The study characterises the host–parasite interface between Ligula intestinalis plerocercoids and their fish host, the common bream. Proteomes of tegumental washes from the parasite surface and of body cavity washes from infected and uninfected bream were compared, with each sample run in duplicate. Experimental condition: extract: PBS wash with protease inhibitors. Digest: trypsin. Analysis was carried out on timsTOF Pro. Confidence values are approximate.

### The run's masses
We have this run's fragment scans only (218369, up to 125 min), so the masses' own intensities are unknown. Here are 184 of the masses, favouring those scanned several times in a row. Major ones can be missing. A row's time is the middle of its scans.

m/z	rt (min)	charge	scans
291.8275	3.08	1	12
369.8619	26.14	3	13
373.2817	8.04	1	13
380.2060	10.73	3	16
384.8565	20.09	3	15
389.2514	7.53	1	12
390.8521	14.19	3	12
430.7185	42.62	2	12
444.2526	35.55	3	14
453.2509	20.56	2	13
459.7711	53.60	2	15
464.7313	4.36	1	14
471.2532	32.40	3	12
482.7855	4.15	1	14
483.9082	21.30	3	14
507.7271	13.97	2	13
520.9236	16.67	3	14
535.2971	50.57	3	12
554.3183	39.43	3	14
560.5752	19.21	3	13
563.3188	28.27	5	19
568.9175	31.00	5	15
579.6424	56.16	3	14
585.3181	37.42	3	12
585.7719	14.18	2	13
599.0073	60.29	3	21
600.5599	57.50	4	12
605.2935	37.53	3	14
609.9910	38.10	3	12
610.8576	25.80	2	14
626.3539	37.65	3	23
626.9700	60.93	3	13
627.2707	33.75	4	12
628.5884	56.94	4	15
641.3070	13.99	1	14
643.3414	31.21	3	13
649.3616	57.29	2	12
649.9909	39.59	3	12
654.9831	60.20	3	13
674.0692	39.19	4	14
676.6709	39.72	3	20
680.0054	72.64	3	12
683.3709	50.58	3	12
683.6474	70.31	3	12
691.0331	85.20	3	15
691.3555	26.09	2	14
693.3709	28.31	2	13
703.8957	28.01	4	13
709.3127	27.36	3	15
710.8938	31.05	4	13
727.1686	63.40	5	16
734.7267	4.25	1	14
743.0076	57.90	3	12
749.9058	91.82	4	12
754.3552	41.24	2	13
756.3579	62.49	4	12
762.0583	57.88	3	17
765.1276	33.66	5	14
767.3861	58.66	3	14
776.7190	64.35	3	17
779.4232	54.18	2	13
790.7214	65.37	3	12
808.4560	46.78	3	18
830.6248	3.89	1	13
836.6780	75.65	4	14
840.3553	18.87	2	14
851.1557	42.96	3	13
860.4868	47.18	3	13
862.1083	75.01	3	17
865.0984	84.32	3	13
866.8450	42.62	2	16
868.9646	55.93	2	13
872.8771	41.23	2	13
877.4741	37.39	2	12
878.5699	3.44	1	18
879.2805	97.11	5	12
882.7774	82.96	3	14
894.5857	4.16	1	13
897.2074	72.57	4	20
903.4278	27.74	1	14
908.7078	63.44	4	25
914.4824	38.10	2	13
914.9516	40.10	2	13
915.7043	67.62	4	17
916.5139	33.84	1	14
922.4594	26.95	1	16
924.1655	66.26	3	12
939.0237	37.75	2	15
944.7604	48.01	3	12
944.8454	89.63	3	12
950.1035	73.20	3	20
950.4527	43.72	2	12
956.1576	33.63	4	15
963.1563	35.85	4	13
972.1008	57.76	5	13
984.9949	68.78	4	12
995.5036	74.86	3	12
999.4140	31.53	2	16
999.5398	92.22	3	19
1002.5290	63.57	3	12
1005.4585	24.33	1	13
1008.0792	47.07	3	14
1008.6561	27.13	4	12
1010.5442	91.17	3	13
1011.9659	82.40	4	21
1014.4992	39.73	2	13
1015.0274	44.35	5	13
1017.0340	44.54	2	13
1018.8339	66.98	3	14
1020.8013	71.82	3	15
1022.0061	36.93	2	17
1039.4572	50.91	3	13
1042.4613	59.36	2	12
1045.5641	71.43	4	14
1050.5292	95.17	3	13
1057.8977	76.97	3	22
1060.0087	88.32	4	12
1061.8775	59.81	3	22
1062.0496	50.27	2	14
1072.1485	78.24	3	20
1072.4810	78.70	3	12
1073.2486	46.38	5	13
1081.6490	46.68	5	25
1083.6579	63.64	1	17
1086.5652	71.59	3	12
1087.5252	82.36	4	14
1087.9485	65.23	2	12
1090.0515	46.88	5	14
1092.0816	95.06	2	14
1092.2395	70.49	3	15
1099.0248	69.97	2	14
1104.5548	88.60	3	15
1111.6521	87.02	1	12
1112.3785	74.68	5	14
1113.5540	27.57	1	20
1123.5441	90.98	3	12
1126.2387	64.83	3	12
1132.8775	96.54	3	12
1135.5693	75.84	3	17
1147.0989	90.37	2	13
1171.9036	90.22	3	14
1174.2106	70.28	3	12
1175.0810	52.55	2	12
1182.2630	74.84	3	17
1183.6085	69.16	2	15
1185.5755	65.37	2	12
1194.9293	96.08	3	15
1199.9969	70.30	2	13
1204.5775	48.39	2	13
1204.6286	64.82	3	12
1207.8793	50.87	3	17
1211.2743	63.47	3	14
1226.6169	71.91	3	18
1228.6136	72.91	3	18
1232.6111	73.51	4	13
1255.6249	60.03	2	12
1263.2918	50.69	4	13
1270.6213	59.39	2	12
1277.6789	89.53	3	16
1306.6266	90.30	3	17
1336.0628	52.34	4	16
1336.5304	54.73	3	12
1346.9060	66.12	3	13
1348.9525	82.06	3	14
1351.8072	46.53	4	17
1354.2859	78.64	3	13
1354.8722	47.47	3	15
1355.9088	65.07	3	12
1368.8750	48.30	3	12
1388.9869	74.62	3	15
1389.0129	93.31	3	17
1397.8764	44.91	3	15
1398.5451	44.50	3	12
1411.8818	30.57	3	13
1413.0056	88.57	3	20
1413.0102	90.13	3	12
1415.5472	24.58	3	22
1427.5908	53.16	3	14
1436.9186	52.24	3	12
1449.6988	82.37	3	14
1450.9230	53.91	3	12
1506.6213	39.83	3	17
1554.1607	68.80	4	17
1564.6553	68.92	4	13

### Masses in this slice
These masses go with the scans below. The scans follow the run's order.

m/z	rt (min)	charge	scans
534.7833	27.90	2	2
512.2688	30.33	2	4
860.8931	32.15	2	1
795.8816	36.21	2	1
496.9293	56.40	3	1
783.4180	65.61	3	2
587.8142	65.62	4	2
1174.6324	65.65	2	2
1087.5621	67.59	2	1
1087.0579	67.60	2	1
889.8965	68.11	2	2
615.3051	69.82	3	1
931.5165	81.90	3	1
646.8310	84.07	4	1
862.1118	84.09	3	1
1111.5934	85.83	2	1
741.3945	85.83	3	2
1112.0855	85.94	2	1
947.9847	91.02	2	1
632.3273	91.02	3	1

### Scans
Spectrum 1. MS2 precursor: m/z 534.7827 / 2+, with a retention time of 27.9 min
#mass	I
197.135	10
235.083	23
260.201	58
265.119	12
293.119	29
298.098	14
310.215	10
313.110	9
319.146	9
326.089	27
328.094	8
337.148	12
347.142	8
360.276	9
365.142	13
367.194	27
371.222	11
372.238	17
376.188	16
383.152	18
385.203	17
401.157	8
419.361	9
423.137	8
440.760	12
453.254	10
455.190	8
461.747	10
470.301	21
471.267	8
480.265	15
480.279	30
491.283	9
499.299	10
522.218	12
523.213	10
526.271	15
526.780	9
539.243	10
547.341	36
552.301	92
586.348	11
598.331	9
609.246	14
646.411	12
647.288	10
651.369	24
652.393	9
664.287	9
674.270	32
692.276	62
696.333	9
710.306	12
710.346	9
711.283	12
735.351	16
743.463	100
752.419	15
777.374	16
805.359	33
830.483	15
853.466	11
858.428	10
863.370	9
Best hit: [Formyl]-C[Carbamidomethyl]HPVSTLVK [probable]
Peak assignments:
* 298.098 = a2
* 326.089 = b2
* 372.238 = y7++
* 423.137 = b3
* 440.760 = y8++
* 522.218 = b4
* 526.271 = precursor-NH3++
* 547.341 = y5
* 609.246 = b5
* 646.411 = y6
* 692.276 = b6-H2O
* 710.306 = b6
* 743.463 = y7
* 805.359 = b7-H2O

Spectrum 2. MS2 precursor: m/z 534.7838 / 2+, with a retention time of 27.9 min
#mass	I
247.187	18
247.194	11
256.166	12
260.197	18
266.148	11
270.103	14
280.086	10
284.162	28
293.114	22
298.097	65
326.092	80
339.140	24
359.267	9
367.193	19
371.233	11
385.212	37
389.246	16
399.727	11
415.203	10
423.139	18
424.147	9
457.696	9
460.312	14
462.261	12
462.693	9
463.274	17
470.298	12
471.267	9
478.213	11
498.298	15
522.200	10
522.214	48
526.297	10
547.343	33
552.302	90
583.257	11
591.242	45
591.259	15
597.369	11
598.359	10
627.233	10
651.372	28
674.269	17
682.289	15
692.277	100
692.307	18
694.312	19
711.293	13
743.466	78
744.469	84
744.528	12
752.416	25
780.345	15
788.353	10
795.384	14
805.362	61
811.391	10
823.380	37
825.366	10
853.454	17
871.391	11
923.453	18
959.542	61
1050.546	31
The same precursor as scan 1 and at about the same time. The peaks in common include scan 1's b2, b3, b4, y5 and y7.
Best hit: [Formyl]-C[Carbamidomethyl]HPVSTLVK [probable]
Peak assignments:
* 266.148 = int. PVS-H2O
* 284.162 = int. PVS
* 298.097 = a2
* 326.092 = b2
* 359.267 = y3
* 423.139 = b3
* 460.312 = y4
* 522.214 = b4
* 547.343 = y5
* 591.242 = b5-H2O
* 692.277 = b6-H2O
* 743.466 = y7
* 795.384 = a7
* 805.362 = b7-H2O
* 823.380 = b7

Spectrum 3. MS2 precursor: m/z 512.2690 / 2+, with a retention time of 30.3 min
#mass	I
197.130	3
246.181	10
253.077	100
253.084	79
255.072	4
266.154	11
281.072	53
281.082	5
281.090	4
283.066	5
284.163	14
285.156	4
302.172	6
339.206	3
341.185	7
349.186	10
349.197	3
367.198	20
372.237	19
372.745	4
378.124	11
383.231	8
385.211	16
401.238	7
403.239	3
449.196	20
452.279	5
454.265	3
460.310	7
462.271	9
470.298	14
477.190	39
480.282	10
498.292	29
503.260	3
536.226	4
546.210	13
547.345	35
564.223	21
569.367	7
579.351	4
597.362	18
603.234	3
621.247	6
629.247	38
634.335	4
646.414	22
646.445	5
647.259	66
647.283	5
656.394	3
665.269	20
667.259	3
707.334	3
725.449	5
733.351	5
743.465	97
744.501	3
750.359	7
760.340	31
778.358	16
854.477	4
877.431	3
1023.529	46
Compared with scan 1, the neutral mass is about 45.03 Da lighter. Shared peaks include that scan's y5, y6, y7 and y7++. Shifted by that mass: scan 1's b4 to 477.190, b5 to 564.223, b6 to 665.269.
Best hit: C[Pyro-carbamidomethyl]HPVSTLVK [likely]
Peak assignments:
* 197.130 = int. PV
* 246.181 = y2
* 253.077 = a2
* 281.072 = b2
* 302.172 = int. STL
* 372.237 = y7++
* 378.124 = b3
* 385.211 = int. PVST
* 401.238 = int. VSTL
* 449.196 = a4
* 460.310 = y4
* 477.190 = b4
* 498.292 = int. PVSTL
* 503.260 = precursor-H2O++
* 536.226 = a5
* 546.210 = b5-H2O
* 547.345 = y5
* 564.223 = b5
* 597.362 = int. PVSTLV
* 646.414 = y6
* 647.259 = b6-H2O
* 665.269 = b6
* 725.449 = y7-H2O
* 743.465 = y7
* 750.359 = a7
* 760.340 = b7-H2O
* 778.358 = b7
* 877.431 = b8
* 1023.529 = precursor

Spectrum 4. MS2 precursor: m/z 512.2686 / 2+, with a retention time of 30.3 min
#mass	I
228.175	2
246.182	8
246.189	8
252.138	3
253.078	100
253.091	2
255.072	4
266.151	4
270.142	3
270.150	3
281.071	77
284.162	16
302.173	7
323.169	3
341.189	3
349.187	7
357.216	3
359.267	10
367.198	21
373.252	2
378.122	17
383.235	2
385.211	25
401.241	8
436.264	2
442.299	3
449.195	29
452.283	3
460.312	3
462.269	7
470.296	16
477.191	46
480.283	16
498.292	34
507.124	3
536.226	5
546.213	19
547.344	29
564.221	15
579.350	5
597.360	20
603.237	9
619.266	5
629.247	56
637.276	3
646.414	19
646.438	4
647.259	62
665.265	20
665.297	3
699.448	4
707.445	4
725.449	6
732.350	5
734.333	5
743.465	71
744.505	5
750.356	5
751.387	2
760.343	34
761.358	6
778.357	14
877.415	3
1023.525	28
Relative to scan 1, the neutral mass is about 45.03 Da lighter. The peaks in common include that scan's y5, y6 and y7. Shifted by that mass: that scan's b4 to 477.191, b5 to 564.221, b6 to 665.265.
Best hit: C[Pyro-carbamidomethyl]HPVSTLVK [likely]
Peak assignments:
* 246.182 = y2
* 253.078 = a2
* 266.151 = int. PVS-H2O
* 281.071 = b2
* 284.162 = int. PVS
* 302.173 = int. STL
* 359.267 = y3
* 378.122 = b3
* 385.211 = int. PVST
* 401.241 = int. VSTL
* 442.299 = y4-H2O
* 449.195 = a4
* 460.312 = y4
* 477.191 = b4
* 498.292 = int. PVSTL
* 536.226 = a5
* 546.213 = b5-H2O
* 547.344 = y5
* 564.221 = b5
* 597.360 = int. PVSTLV
* 637.276 = a6
* 646.414 = y6
* 647.259 = b6-H2O
* 665.265 = b6
* 725.449 = y7-H2O
* 743.465 = y7
* 750.356 = a7
* 760.343 = b7-H2O
* 778.357 = b7
* 877.415 = b8
* 1023.525 = precursor

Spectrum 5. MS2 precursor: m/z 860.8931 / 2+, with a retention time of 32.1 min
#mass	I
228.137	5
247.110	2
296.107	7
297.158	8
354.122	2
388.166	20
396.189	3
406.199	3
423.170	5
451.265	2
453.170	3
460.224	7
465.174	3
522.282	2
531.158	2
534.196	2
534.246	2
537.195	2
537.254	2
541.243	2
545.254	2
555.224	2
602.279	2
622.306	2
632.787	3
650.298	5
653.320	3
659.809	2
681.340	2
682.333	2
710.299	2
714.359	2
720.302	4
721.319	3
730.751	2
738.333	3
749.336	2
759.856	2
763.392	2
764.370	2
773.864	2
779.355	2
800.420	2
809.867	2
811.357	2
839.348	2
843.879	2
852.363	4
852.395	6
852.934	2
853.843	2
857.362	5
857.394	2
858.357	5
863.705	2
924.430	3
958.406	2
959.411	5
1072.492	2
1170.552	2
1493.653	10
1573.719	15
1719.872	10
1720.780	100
Best hit: NIC[Carbamidomethyl]YVITHGEEKEE [confident]
Peak assignments:
* 228.137 = b2
* 388.166 = b3
* 423.170 = int. C[Carbamidomethyl]YV
* 451.265 = int. VITH
* 453.170 = int. HGEE
* 534.196 = b4-NH3
* 534.246 = y4
* 650.298 = b5
* 720.302 = y6
* 738.333 = y12-H2O++
* 763.392 = b6
* 839.348 = y7-H2O
* 852.395 = precursor-NH3++
* 857.362 = y7
* 958.406 = y8
* 1170.552 = y10
* 1493.653 = y12
* 1573.719 = b13
* 1720.780 = precursor

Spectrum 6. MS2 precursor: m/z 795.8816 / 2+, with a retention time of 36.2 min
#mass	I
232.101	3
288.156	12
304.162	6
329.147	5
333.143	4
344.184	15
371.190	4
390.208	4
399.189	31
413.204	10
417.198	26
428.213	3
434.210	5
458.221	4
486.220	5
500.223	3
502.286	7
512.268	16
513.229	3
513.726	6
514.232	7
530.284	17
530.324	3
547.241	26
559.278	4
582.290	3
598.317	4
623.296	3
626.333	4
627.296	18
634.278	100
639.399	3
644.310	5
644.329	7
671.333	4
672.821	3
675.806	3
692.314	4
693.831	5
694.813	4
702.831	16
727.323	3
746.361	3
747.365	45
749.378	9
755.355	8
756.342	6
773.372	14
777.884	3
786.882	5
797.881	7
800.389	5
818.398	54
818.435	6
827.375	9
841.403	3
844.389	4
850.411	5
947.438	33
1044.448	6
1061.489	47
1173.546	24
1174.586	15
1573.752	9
Best hit: SVTELNEALSNEER [confident]
Peak assignments:
* 288.156 = b3
* 304.162 = y2
* 344.184 = int. TEL
* 399.189 = b4-H2O
* 417.198 = b4
* 428.213 = int. LNEA
* 486.220 = int. ELNE
* 502.286 = a5
* 512.268 = b5-H2O
* 530.284 = b5
* 547.241 = y4
* 627.296 = b6-NH3
* 634.278 = y5
* 644.329 = b6
* 693.831 = y12-H2O++
* 702.831 = y12++
* 747.365 = y6
* 755.355 = b7-H2O
* 756.342 = b7-NH3
* 773.372 = b7
* 786.882 = precursor-H2O++
* 800.389 = y7-H2O
* 818.398 = y7
* 827.375 = b8-NH3
* 844.389 = b8
* 947.438 = y8
* 1044.448 = y9-NH3
* 1061.489 = y9
* 1174.586 = y10

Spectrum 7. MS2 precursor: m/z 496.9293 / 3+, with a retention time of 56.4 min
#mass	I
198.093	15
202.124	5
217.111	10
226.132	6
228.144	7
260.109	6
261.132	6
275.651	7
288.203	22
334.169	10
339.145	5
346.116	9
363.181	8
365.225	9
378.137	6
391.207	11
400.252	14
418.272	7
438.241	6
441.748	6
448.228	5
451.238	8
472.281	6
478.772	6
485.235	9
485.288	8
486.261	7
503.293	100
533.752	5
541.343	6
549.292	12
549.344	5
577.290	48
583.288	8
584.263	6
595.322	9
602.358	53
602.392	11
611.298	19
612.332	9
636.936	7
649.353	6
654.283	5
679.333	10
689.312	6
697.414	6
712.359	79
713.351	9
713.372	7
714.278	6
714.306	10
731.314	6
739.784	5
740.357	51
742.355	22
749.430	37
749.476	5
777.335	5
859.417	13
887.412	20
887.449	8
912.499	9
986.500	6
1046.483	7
Best hit: SRFWYFVSQLR [confident]
Peak assignments:
* 226.132 = b2-H2O
* 288.203 = y2
* 391.207 = b3
* 448.228 = y7-NH3++
* 485.235 = b7-NH3++
* 485.288 = y4-H2O
* 486.261 = y4-NH3
* 503.293 = y4
* 549.292 = a4
* 577.290 = b4
* 602.358 = y5
* 712.359 = a5
* 740.357 = b5
* 749.430 = y6
* 887.412 = b6
* 912.499 = y7
* 986.500 = b7

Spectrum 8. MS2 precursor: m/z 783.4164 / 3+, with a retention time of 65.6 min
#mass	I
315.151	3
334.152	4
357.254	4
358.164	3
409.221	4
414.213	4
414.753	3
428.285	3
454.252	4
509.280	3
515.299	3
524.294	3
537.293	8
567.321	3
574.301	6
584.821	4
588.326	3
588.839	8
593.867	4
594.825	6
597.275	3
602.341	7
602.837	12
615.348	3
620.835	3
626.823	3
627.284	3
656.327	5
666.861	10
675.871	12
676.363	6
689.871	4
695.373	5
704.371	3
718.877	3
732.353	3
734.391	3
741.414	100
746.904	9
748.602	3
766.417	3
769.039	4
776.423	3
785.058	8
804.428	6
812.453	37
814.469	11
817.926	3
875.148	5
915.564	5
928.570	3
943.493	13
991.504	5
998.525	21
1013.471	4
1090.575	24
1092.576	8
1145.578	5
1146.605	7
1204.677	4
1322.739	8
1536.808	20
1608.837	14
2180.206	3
Best hit: ETKKEDLVFIFWAPESAPLK [probable]
Peak assignments:
* 334.152 = int. FW
* 357.254 = y3
* 414.213 = b7-NH3++
* 428.285 = y4
* 602.341 = b10++
* 620.835 = y11-H2O++
* 666.861 = b11-H2O++
* 675.871 = b11++
* 741.414 = y7
* 804.428 = b13++
* 812.453 = y8
* 943.493 = b8
* 998.525 = y9
* 1090.575 = b9
* 1092.576 = b19-H2O++
* 1145.578 = y10
* 1536.808 = b12

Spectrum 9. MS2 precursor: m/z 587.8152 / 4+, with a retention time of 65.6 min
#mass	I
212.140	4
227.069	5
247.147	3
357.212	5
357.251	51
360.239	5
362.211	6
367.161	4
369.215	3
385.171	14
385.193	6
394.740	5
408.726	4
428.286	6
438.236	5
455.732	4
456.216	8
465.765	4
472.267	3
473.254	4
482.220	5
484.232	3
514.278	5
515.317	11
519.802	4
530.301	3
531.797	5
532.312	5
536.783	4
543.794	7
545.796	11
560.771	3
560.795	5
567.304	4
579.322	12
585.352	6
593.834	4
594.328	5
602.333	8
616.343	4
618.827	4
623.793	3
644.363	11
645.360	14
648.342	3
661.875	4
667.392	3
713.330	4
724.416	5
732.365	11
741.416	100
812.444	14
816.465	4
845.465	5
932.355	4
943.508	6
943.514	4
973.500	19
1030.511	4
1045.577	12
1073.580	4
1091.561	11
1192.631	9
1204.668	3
Same neutral mass as scan 8, at another charge and at about the same time. Recurring here: scan 8's b8, b10++, y3, y4, y7 and y8.
Best hit: ETKKEDLVFIFWAPESAPLK [probable]
Peak assignments:
* 357.251 = y3
* 362.211 = y7-H2O++
* 369.215 = int. SAPL
* 385.171 = int. APES
* 428.286 = y4
* 472.267 = b8++
* 515.317 = y5
* 530.301 = y18++++
* 536.783 = b9-H2O++
* 545.796 = b9++
* 602.333 = b10++
* 644.363 = y6
* 741.416 = y7
* 812.444 = y8
* 943.508 = b8

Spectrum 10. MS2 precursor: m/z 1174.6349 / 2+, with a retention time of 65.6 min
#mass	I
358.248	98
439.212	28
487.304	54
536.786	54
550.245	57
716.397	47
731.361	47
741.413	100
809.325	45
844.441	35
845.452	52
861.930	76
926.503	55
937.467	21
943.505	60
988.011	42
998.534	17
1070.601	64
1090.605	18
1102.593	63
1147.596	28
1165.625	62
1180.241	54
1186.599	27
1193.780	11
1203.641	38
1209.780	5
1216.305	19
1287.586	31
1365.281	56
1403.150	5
The same neutral mass as scan 8, at another charge and at about the same time. Shared peaks include that scan's b8, y7 and y9.
Best hit: ETKKEDLVFIFWAPESAPLK [probable]
Peak assignments:
* 731.361 = b6
* 741.413 = y7
* 844.441 = b7
* 943.505 = b8
* 988.011 = b17-NH3++
* 998.534 = y9
* 1165.625 = precursor-H2O++
* 1203.641 = b10

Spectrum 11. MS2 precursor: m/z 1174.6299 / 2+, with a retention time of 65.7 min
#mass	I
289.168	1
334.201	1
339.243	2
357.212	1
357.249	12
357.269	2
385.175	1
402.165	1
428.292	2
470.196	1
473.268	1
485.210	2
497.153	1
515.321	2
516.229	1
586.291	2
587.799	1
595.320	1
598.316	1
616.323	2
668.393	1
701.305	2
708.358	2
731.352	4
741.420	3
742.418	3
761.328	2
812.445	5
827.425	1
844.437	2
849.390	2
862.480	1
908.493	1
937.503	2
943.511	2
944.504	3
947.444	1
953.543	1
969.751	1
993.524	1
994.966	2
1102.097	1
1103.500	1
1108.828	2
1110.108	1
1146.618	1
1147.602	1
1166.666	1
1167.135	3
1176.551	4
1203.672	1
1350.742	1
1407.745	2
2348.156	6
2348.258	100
The same precursor as scan 10 and at about the same time. Shared peaks include that scan's b6, b7, b8 and y7.
Best hit: ETKKEDLVFIFWAPESAPLK [confident]
Peak assignments:
* 357.249 = y3
* 428.292 = y4
* 515.321 = y5
* 598.316 = b5-H2O
* 616.323 = b5
* 731.352 = b6
* 741.420 = y7
* 812.445 = y8
* 827.425 = b7-NH3
* 844.437 = b7
* 943.511 = b8
* 1110.108 = y19++
* 1203.672 = b10
* 1350.742 = b11
* 2348.258 = precursor

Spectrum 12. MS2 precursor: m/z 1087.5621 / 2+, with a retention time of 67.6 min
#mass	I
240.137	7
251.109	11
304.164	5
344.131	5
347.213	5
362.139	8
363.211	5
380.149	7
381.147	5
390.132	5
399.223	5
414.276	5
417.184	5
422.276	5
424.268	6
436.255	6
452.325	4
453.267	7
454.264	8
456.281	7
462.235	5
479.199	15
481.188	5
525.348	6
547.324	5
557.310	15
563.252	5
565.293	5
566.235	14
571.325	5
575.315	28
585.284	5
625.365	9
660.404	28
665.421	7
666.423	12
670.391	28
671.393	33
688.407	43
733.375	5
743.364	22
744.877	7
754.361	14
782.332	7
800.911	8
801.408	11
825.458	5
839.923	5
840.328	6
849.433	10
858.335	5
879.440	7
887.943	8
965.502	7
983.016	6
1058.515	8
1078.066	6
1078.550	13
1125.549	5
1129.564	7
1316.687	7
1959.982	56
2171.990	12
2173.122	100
Best hit: FVGLGTLPMQAPDLAVQEMR picked at isotope +1 [probable]
Peak assignments:
* 304.164 = b3
* 399.223 = int. DLAV
* 417.184 = y3-H2O
* 547.324 = a6
* 557.310 = b6-H2O
* 563.252 = y4
* 565.293 = y10++
* 575.315 = b6
* 660.404 = a7
* 670.391 = b7-H2O
* 671.393 = b7-H2O isotope
* 688.407 = b7
* 733.375 = y6
* 743.364 = y13++
* 1058.515 = y9
* 1078.066 = precursor-H2O++
* 1078.550 = precursor-NH3++
* 1129.564 = y10
* 2173.122 = precursor

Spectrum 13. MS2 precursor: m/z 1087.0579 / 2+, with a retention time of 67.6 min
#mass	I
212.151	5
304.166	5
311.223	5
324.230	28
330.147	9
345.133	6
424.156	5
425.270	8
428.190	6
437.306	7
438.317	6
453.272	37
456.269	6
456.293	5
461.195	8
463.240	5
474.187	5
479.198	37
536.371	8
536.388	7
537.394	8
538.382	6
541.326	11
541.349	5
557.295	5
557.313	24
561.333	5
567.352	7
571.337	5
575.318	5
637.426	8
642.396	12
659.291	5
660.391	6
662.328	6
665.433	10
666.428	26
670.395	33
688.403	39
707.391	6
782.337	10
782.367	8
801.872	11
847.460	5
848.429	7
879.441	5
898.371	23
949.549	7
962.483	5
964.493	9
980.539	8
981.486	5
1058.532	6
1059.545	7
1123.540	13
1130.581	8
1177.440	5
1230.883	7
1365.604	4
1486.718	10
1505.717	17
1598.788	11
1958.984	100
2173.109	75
Best hit: FVGLGTLPMQAPDLAVQEMR [probable]
Peak assignments:
* 304.166 = b3
* 557.313 = b6-H2O
* 575.318 = b6
* 662.328 = y5
* 670.395 = b7-H2O
* 688.403 = b7
* 1058.532 = y9
* 1598.788 = y14
* 2173.109 = precursor

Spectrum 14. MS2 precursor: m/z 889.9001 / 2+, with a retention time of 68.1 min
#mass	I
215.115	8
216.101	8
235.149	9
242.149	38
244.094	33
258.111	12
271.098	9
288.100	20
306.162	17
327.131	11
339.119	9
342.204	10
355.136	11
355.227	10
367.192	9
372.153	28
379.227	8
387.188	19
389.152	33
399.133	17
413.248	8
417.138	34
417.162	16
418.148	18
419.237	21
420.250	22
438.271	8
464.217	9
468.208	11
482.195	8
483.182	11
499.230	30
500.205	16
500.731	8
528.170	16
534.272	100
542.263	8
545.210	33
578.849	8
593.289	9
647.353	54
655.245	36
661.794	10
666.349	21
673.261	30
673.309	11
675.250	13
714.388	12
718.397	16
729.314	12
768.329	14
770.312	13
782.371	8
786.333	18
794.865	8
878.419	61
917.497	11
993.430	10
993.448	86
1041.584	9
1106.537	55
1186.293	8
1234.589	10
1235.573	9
Best hit: [Acetyl]-MNEQQLDC[Carbamidomethyl]ALDLMR [confident]
Peak assignments:
* 242.149 = int. QL
* 244.094 = int. NE
* 288.100 = b2
* 306.162 = y2
* 342.204 = int. LDL
* 372.153 = int. NEQ
* 389.152 = a3
* 399.133 = b3-H2O
* 417.138 = b3
* 419.237 = y3
* 528.170 = b4-NH3
* 534.272 = y4
* 545.210 = b4
* 647.353 = y5
* 655.245 = b5-H2O
* 673.261 = b5
* 673.309 = y11-NH3++
* 718.397 = y6
* 768.329 = b6-H2O
* 786.333 = b6
* 794.865 = y13-NH3++
* 878.419 = y7
* 993.448 = y8
* 1106.537 = y9
* 1234.589 = y10

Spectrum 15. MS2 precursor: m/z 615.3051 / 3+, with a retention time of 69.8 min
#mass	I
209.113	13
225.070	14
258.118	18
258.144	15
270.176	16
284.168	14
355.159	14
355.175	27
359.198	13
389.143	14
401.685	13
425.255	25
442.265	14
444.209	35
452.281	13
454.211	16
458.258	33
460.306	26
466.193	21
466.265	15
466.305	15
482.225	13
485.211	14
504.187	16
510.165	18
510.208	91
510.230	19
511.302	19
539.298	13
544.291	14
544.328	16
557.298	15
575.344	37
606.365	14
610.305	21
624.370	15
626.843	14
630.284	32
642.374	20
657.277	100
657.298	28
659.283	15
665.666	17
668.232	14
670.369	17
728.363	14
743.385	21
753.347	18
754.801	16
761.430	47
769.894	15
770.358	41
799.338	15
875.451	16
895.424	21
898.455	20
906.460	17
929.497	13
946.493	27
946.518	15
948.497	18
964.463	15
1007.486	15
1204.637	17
Best hit: HAWDFLQANWDSLIK [confident]
Peak assignments:
* 389.143 = int. WDS
* 460.306 = y4
* 510.208 = b4
* 575.344 = y5
* 657.277 = b5
* 761.430 = y6
* 770.358 = b6
* 875.451 = y7
* 946.493 = y8

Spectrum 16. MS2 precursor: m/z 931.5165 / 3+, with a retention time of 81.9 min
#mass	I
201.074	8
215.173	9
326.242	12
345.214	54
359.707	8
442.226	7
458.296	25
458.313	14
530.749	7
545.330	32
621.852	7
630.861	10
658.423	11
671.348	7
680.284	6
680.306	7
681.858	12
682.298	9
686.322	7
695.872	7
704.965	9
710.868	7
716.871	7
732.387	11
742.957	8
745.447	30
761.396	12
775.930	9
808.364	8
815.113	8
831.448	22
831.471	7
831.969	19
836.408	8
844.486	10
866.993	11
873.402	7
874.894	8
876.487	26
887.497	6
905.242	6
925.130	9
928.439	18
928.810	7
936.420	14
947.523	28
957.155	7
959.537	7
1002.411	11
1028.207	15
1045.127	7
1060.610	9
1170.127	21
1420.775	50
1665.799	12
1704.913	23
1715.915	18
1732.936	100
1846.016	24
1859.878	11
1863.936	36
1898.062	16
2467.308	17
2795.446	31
Best hit: IVLQGTNMAHLLELQALAMSLSLPTK [probable]
Peak assignments:
* 326.242 = b3
* 345.214 = y3
* 458.296 = y4
* 545.330 = y5
* 621.852 = y12-NH3++
* 658.423 = y6
* 745.447 = y7
* 831.448 = b15++
* 876.487 = y8
* 947.523 = y9
* 959.537 = y18-H2O++
* 1060.610 = y10
* 1170.127 = y22++
* 1420.775 = b13
* 1715.915 = b16-NH3
* 1732.936 = b16
* 1846.016 = b17
* 2467.308 = y23

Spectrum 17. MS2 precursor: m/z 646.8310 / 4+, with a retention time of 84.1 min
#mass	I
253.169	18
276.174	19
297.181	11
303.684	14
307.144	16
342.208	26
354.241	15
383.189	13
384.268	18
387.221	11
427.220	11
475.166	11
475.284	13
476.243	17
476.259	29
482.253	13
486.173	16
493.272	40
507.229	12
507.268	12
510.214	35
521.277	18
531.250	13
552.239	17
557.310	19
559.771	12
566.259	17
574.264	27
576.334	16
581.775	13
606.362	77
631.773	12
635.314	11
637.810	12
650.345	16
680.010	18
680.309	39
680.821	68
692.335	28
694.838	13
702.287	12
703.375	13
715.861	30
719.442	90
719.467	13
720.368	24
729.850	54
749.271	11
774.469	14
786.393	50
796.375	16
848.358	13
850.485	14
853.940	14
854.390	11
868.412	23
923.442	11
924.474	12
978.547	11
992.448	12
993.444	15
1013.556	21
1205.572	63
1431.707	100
Best hit: DLLVHWC[Carbamidomethyl]HGSPGVIYMLIQAFK [confident]
Peak assignments:
* 303.684 = y5++
* 342.208 = b3
* 476.243 = y4-NH3
* 493.272 = y4
* 507.268 = y8++
* 521.277 = int. IYML
* 531.250 = b8++
* 559.771 = b9++
* 606.362 = y5
* 680.309 = b12++
* 719.442 = y6
* 729.850 = b13++
* 786.393 = b14++
* 850.485 = y7
* 1013.556 = y8
* 1205.572 = b10

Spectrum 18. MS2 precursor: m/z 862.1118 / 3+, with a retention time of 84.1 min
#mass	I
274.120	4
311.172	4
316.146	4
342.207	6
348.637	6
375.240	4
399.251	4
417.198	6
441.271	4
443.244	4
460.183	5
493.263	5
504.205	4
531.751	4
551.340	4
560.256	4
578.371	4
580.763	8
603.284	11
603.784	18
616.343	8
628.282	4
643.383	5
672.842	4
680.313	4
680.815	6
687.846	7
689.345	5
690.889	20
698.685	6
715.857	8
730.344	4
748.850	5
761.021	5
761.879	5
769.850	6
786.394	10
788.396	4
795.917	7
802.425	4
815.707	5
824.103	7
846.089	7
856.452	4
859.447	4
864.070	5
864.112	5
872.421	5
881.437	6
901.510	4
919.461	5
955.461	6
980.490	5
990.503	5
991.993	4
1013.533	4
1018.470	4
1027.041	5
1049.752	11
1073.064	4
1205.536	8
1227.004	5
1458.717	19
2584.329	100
The same neutral mass as scan 17, at another charge and at about the same time. Shared peaks include scan 17's b3, b12++ and b14++.
Best hit: DLLVHWC[Carbamidomethyl]HGSPGVIYMLIQAFK [probable]
Peak assignments:
* 342.207 = b3
* 441.271 = b4
* 603.284 = b10++
* 680.313 = b12++
* 680.815 = b12++ isotope
* 786.394 = b14++
* 856.452 = precursor-NH3+++
* 1013.533 = y8
* 1205.536 = b10
* 1458.717 = b13
* 2584.329 = precursor

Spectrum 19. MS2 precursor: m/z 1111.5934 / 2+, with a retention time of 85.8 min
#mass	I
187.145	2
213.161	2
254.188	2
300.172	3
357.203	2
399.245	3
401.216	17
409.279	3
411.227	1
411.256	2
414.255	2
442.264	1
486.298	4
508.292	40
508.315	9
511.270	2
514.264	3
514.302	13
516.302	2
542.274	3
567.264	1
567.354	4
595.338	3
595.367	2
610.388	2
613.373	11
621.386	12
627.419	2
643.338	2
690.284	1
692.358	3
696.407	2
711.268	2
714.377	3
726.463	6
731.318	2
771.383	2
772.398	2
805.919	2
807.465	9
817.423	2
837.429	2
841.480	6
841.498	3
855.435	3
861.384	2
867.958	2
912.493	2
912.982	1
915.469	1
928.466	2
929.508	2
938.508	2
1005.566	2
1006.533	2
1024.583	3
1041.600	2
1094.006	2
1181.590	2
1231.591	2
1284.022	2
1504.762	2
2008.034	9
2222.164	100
Best hit: TLWIVLDSIDQMWLPVHR [confident]
Peak assignments:
* 187.145 = a2
* 401.216 = b3
* 508.292 = y4
* 514.302 = b4
* 595.367 = b5-H2O
* 613.373 = b5
* 621.386 = y5
* 726.463 = b6
* 807.465 = y6
* 841.480 = b7
* 938.508 = y7
* 1041.600 = b9
* 1181.590 = y9
* 2008.034 = y16

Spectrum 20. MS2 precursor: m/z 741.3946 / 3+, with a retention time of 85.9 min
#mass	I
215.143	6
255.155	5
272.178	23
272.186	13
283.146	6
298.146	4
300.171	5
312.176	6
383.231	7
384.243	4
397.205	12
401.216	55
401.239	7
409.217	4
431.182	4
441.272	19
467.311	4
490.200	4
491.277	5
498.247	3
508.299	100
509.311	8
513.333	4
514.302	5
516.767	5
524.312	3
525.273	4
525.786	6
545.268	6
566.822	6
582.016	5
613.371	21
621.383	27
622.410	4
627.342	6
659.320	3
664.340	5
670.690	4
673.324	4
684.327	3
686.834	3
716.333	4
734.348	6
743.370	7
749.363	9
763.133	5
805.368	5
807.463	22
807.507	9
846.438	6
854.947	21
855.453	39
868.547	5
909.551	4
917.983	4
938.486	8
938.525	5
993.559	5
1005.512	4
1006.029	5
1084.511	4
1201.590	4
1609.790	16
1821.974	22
The same neutral mass as scan 19, at another charge and at about the same time. The peaks in common include that scan's b3, b4, b5, y4, y5 and y6.
Best hit: TLWIVLDSIDQMWLPVHR [confident]
Peak assignments:
* 215.143 = b2
* 272.178 = int. LW-CO
* 300.171 = int. LW
* 312.176 = y2
* 401.216 = b3
* 441.272 = int. IVLD
* 491.277 = y4-NH3
* 508.299 = y4
* 514.302 = b4
* 525.273 = y8-NH3++
* 613.371 = b5
* 621.383 = y5
* 807.463 = y6
* 846.438 = y14-NH3++
* 854.947 = y14++
* 855.453 = y14++ isotope
* 938.486 = y7
* 1609.790 = y13
* 1821.974 = y15

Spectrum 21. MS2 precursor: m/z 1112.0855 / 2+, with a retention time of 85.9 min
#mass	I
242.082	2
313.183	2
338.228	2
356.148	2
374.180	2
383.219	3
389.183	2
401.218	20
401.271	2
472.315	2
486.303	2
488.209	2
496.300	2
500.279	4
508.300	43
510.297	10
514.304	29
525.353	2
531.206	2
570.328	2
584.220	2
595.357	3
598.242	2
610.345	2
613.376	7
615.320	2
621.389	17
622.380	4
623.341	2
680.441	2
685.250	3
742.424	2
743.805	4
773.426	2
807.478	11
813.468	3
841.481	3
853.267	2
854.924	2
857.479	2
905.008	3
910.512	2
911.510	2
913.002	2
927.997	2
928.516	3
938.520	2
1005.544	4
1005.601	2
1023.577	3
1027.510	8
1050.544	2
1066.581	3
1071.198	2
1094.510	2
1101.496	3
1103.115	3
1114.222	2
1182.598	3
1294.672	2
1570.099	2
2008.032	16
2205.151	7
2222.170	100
Best hit: TLWIVLDSIDQMWLPVHR picked at isotope +1 [confident]
Peak assignments:
* 401.218 = b3
* 496.300 = b4-H2O
* 508.300 = y4
* 514.304 = b4
* 595.357 = b5-H2O
* 613.376 = b5
* 621.389 = y5
* 807.478 = y6
* 841.481 = b7
* 910.512 = b8-H2O
* 911.510 = b8-H2O isotope
* 928.516 = b8
* 938.520 = y7
* 1023.577 = b9-H2O
* 1066.581 = y8
* 1294.672 = y10
* 2008.032 = y16

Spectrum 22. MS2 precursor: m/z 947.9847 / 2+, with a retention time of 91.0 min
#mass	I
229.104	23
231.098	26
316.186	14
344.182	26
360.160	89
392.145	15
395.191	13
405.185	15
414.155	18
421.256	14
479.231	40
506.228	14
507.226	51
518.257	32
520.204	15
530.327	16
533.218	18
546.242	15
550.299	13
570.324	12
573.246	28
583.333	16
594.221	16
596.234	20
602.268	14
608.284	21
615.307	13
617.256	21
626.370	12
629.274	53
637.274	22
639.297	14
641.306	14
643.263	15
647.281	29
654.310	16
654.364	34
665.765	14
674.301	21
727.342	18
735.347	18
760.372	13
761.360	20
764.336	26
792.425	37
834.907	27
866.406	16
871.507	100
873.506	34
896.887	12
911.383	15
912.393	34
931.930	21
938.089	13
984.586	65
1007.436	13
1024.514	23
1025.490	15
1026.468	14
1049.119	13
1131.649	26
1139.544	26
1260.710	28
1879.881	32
Best hit: MLDFEQFLPMLQAIAK [probable]
Peak assignments:
* 360.160 = b3
* 392.145 = int. DFE
* 479.231 = a4
* 507.226 = b4
* 518.257 = int. EQFL
* 520.204 = int. DFEQ
* 530.327 = y5
* 654.364 = int. PMLQAI
* 764.336 = b6
* 871.507 = y8
* 911.383 = b7
* 984.586 = y9
* 1007.436 = b8-NH3
* 1131.649 = y10

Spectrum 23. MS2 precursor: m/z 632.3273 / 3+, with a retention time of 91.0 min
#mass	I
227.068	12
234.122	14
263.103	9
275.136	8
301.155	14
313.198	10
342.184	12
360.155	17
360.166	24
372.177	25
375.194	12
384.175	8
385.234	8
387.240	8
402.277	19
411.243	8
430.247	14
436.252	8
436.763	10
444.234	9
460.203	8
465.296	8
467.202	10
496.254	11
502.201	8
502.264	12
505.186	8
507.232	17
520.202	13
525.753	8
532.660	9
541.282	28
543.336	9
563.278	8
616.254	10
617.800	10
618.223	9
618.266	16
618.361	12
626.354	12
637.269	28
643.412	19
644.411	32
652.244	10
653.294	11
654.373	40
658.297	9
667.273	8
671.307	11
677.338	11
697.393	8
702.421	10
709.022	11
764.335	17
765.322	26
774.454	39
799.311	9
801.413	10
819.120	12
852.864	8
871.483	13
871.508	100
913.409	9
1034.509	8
The same neutral mass as scan 22, at another charge and at about the same time. Recurring here: that scan's b3, b4, b6 and y8.
Best hit: MLDFEQFLPMLQAIAK [probable]
Peak assignments:
* 342.184 = int. LPM
* 360.155 = b3
* 402.277 = y4
* 436.252 = y8++
* 507.232 = b4
* 520.202 = int. DFEQ
* 541.282 = int. PMLQA
* 618.266 = b5-H2O
* 643.412 = y6
* 764.335 = b6
* 774.454 = y7
* 871.508 = y8

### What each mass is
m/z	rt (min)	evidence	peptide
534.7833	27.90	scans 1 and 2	[Formyl]-C[Carbamidomethyl]HPVSTLVK
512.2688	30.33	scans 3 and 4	C[Pyro-carbamidomethyl]HPVSTLVK (uncertain)
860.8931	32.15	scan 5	NIC[Carbamidomethyl]YVITHGEEKEE
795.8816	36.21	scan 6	SVTELNEALSNEER
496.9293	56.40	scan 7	SRFWYFVSQLR
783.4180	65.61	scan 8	ETKKEDLVFIFWAPESAPLK
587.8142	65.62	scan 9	ETKKEDLVFIFWAPESAPLK
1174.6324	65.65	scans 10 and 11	ETKKEDLVFIFWAPESAPLK
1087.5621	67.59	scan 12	FVGLGTLPMQAPDLAVQEMR picked at isotope +1
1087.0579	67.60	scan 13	FVGLGTLPMQAPDLAVQEMR
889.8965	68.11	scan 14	[Acetyl]-MNEQQLDC[Carbamidomethyl]ALDLMR
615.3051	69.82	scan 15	HAWDFLQANWDSLIK
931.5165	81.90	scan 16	IVLQGTNMAHLLELQALAMSLSLPTK
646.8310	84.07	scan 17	DLLVHWC[Carbamidomethyl]HGSPGVIYMLIQAFK
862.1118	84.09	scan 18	DLLVHWC[Carbamidomethyl]HGSPGVIYMLIQAFK
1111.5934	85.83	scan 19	TLWIVLDSIDQMWLPVHR
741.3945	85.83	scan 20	TLWIVLDSIDQMWLPVHR
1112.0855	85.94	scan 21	TLWIVLDSIDQMWLPVHR picked at isotope +1
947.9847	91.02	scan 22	MLDFEQFLPMLQAIAK
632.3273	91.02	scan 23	MLDFEQFLPMLQAIAK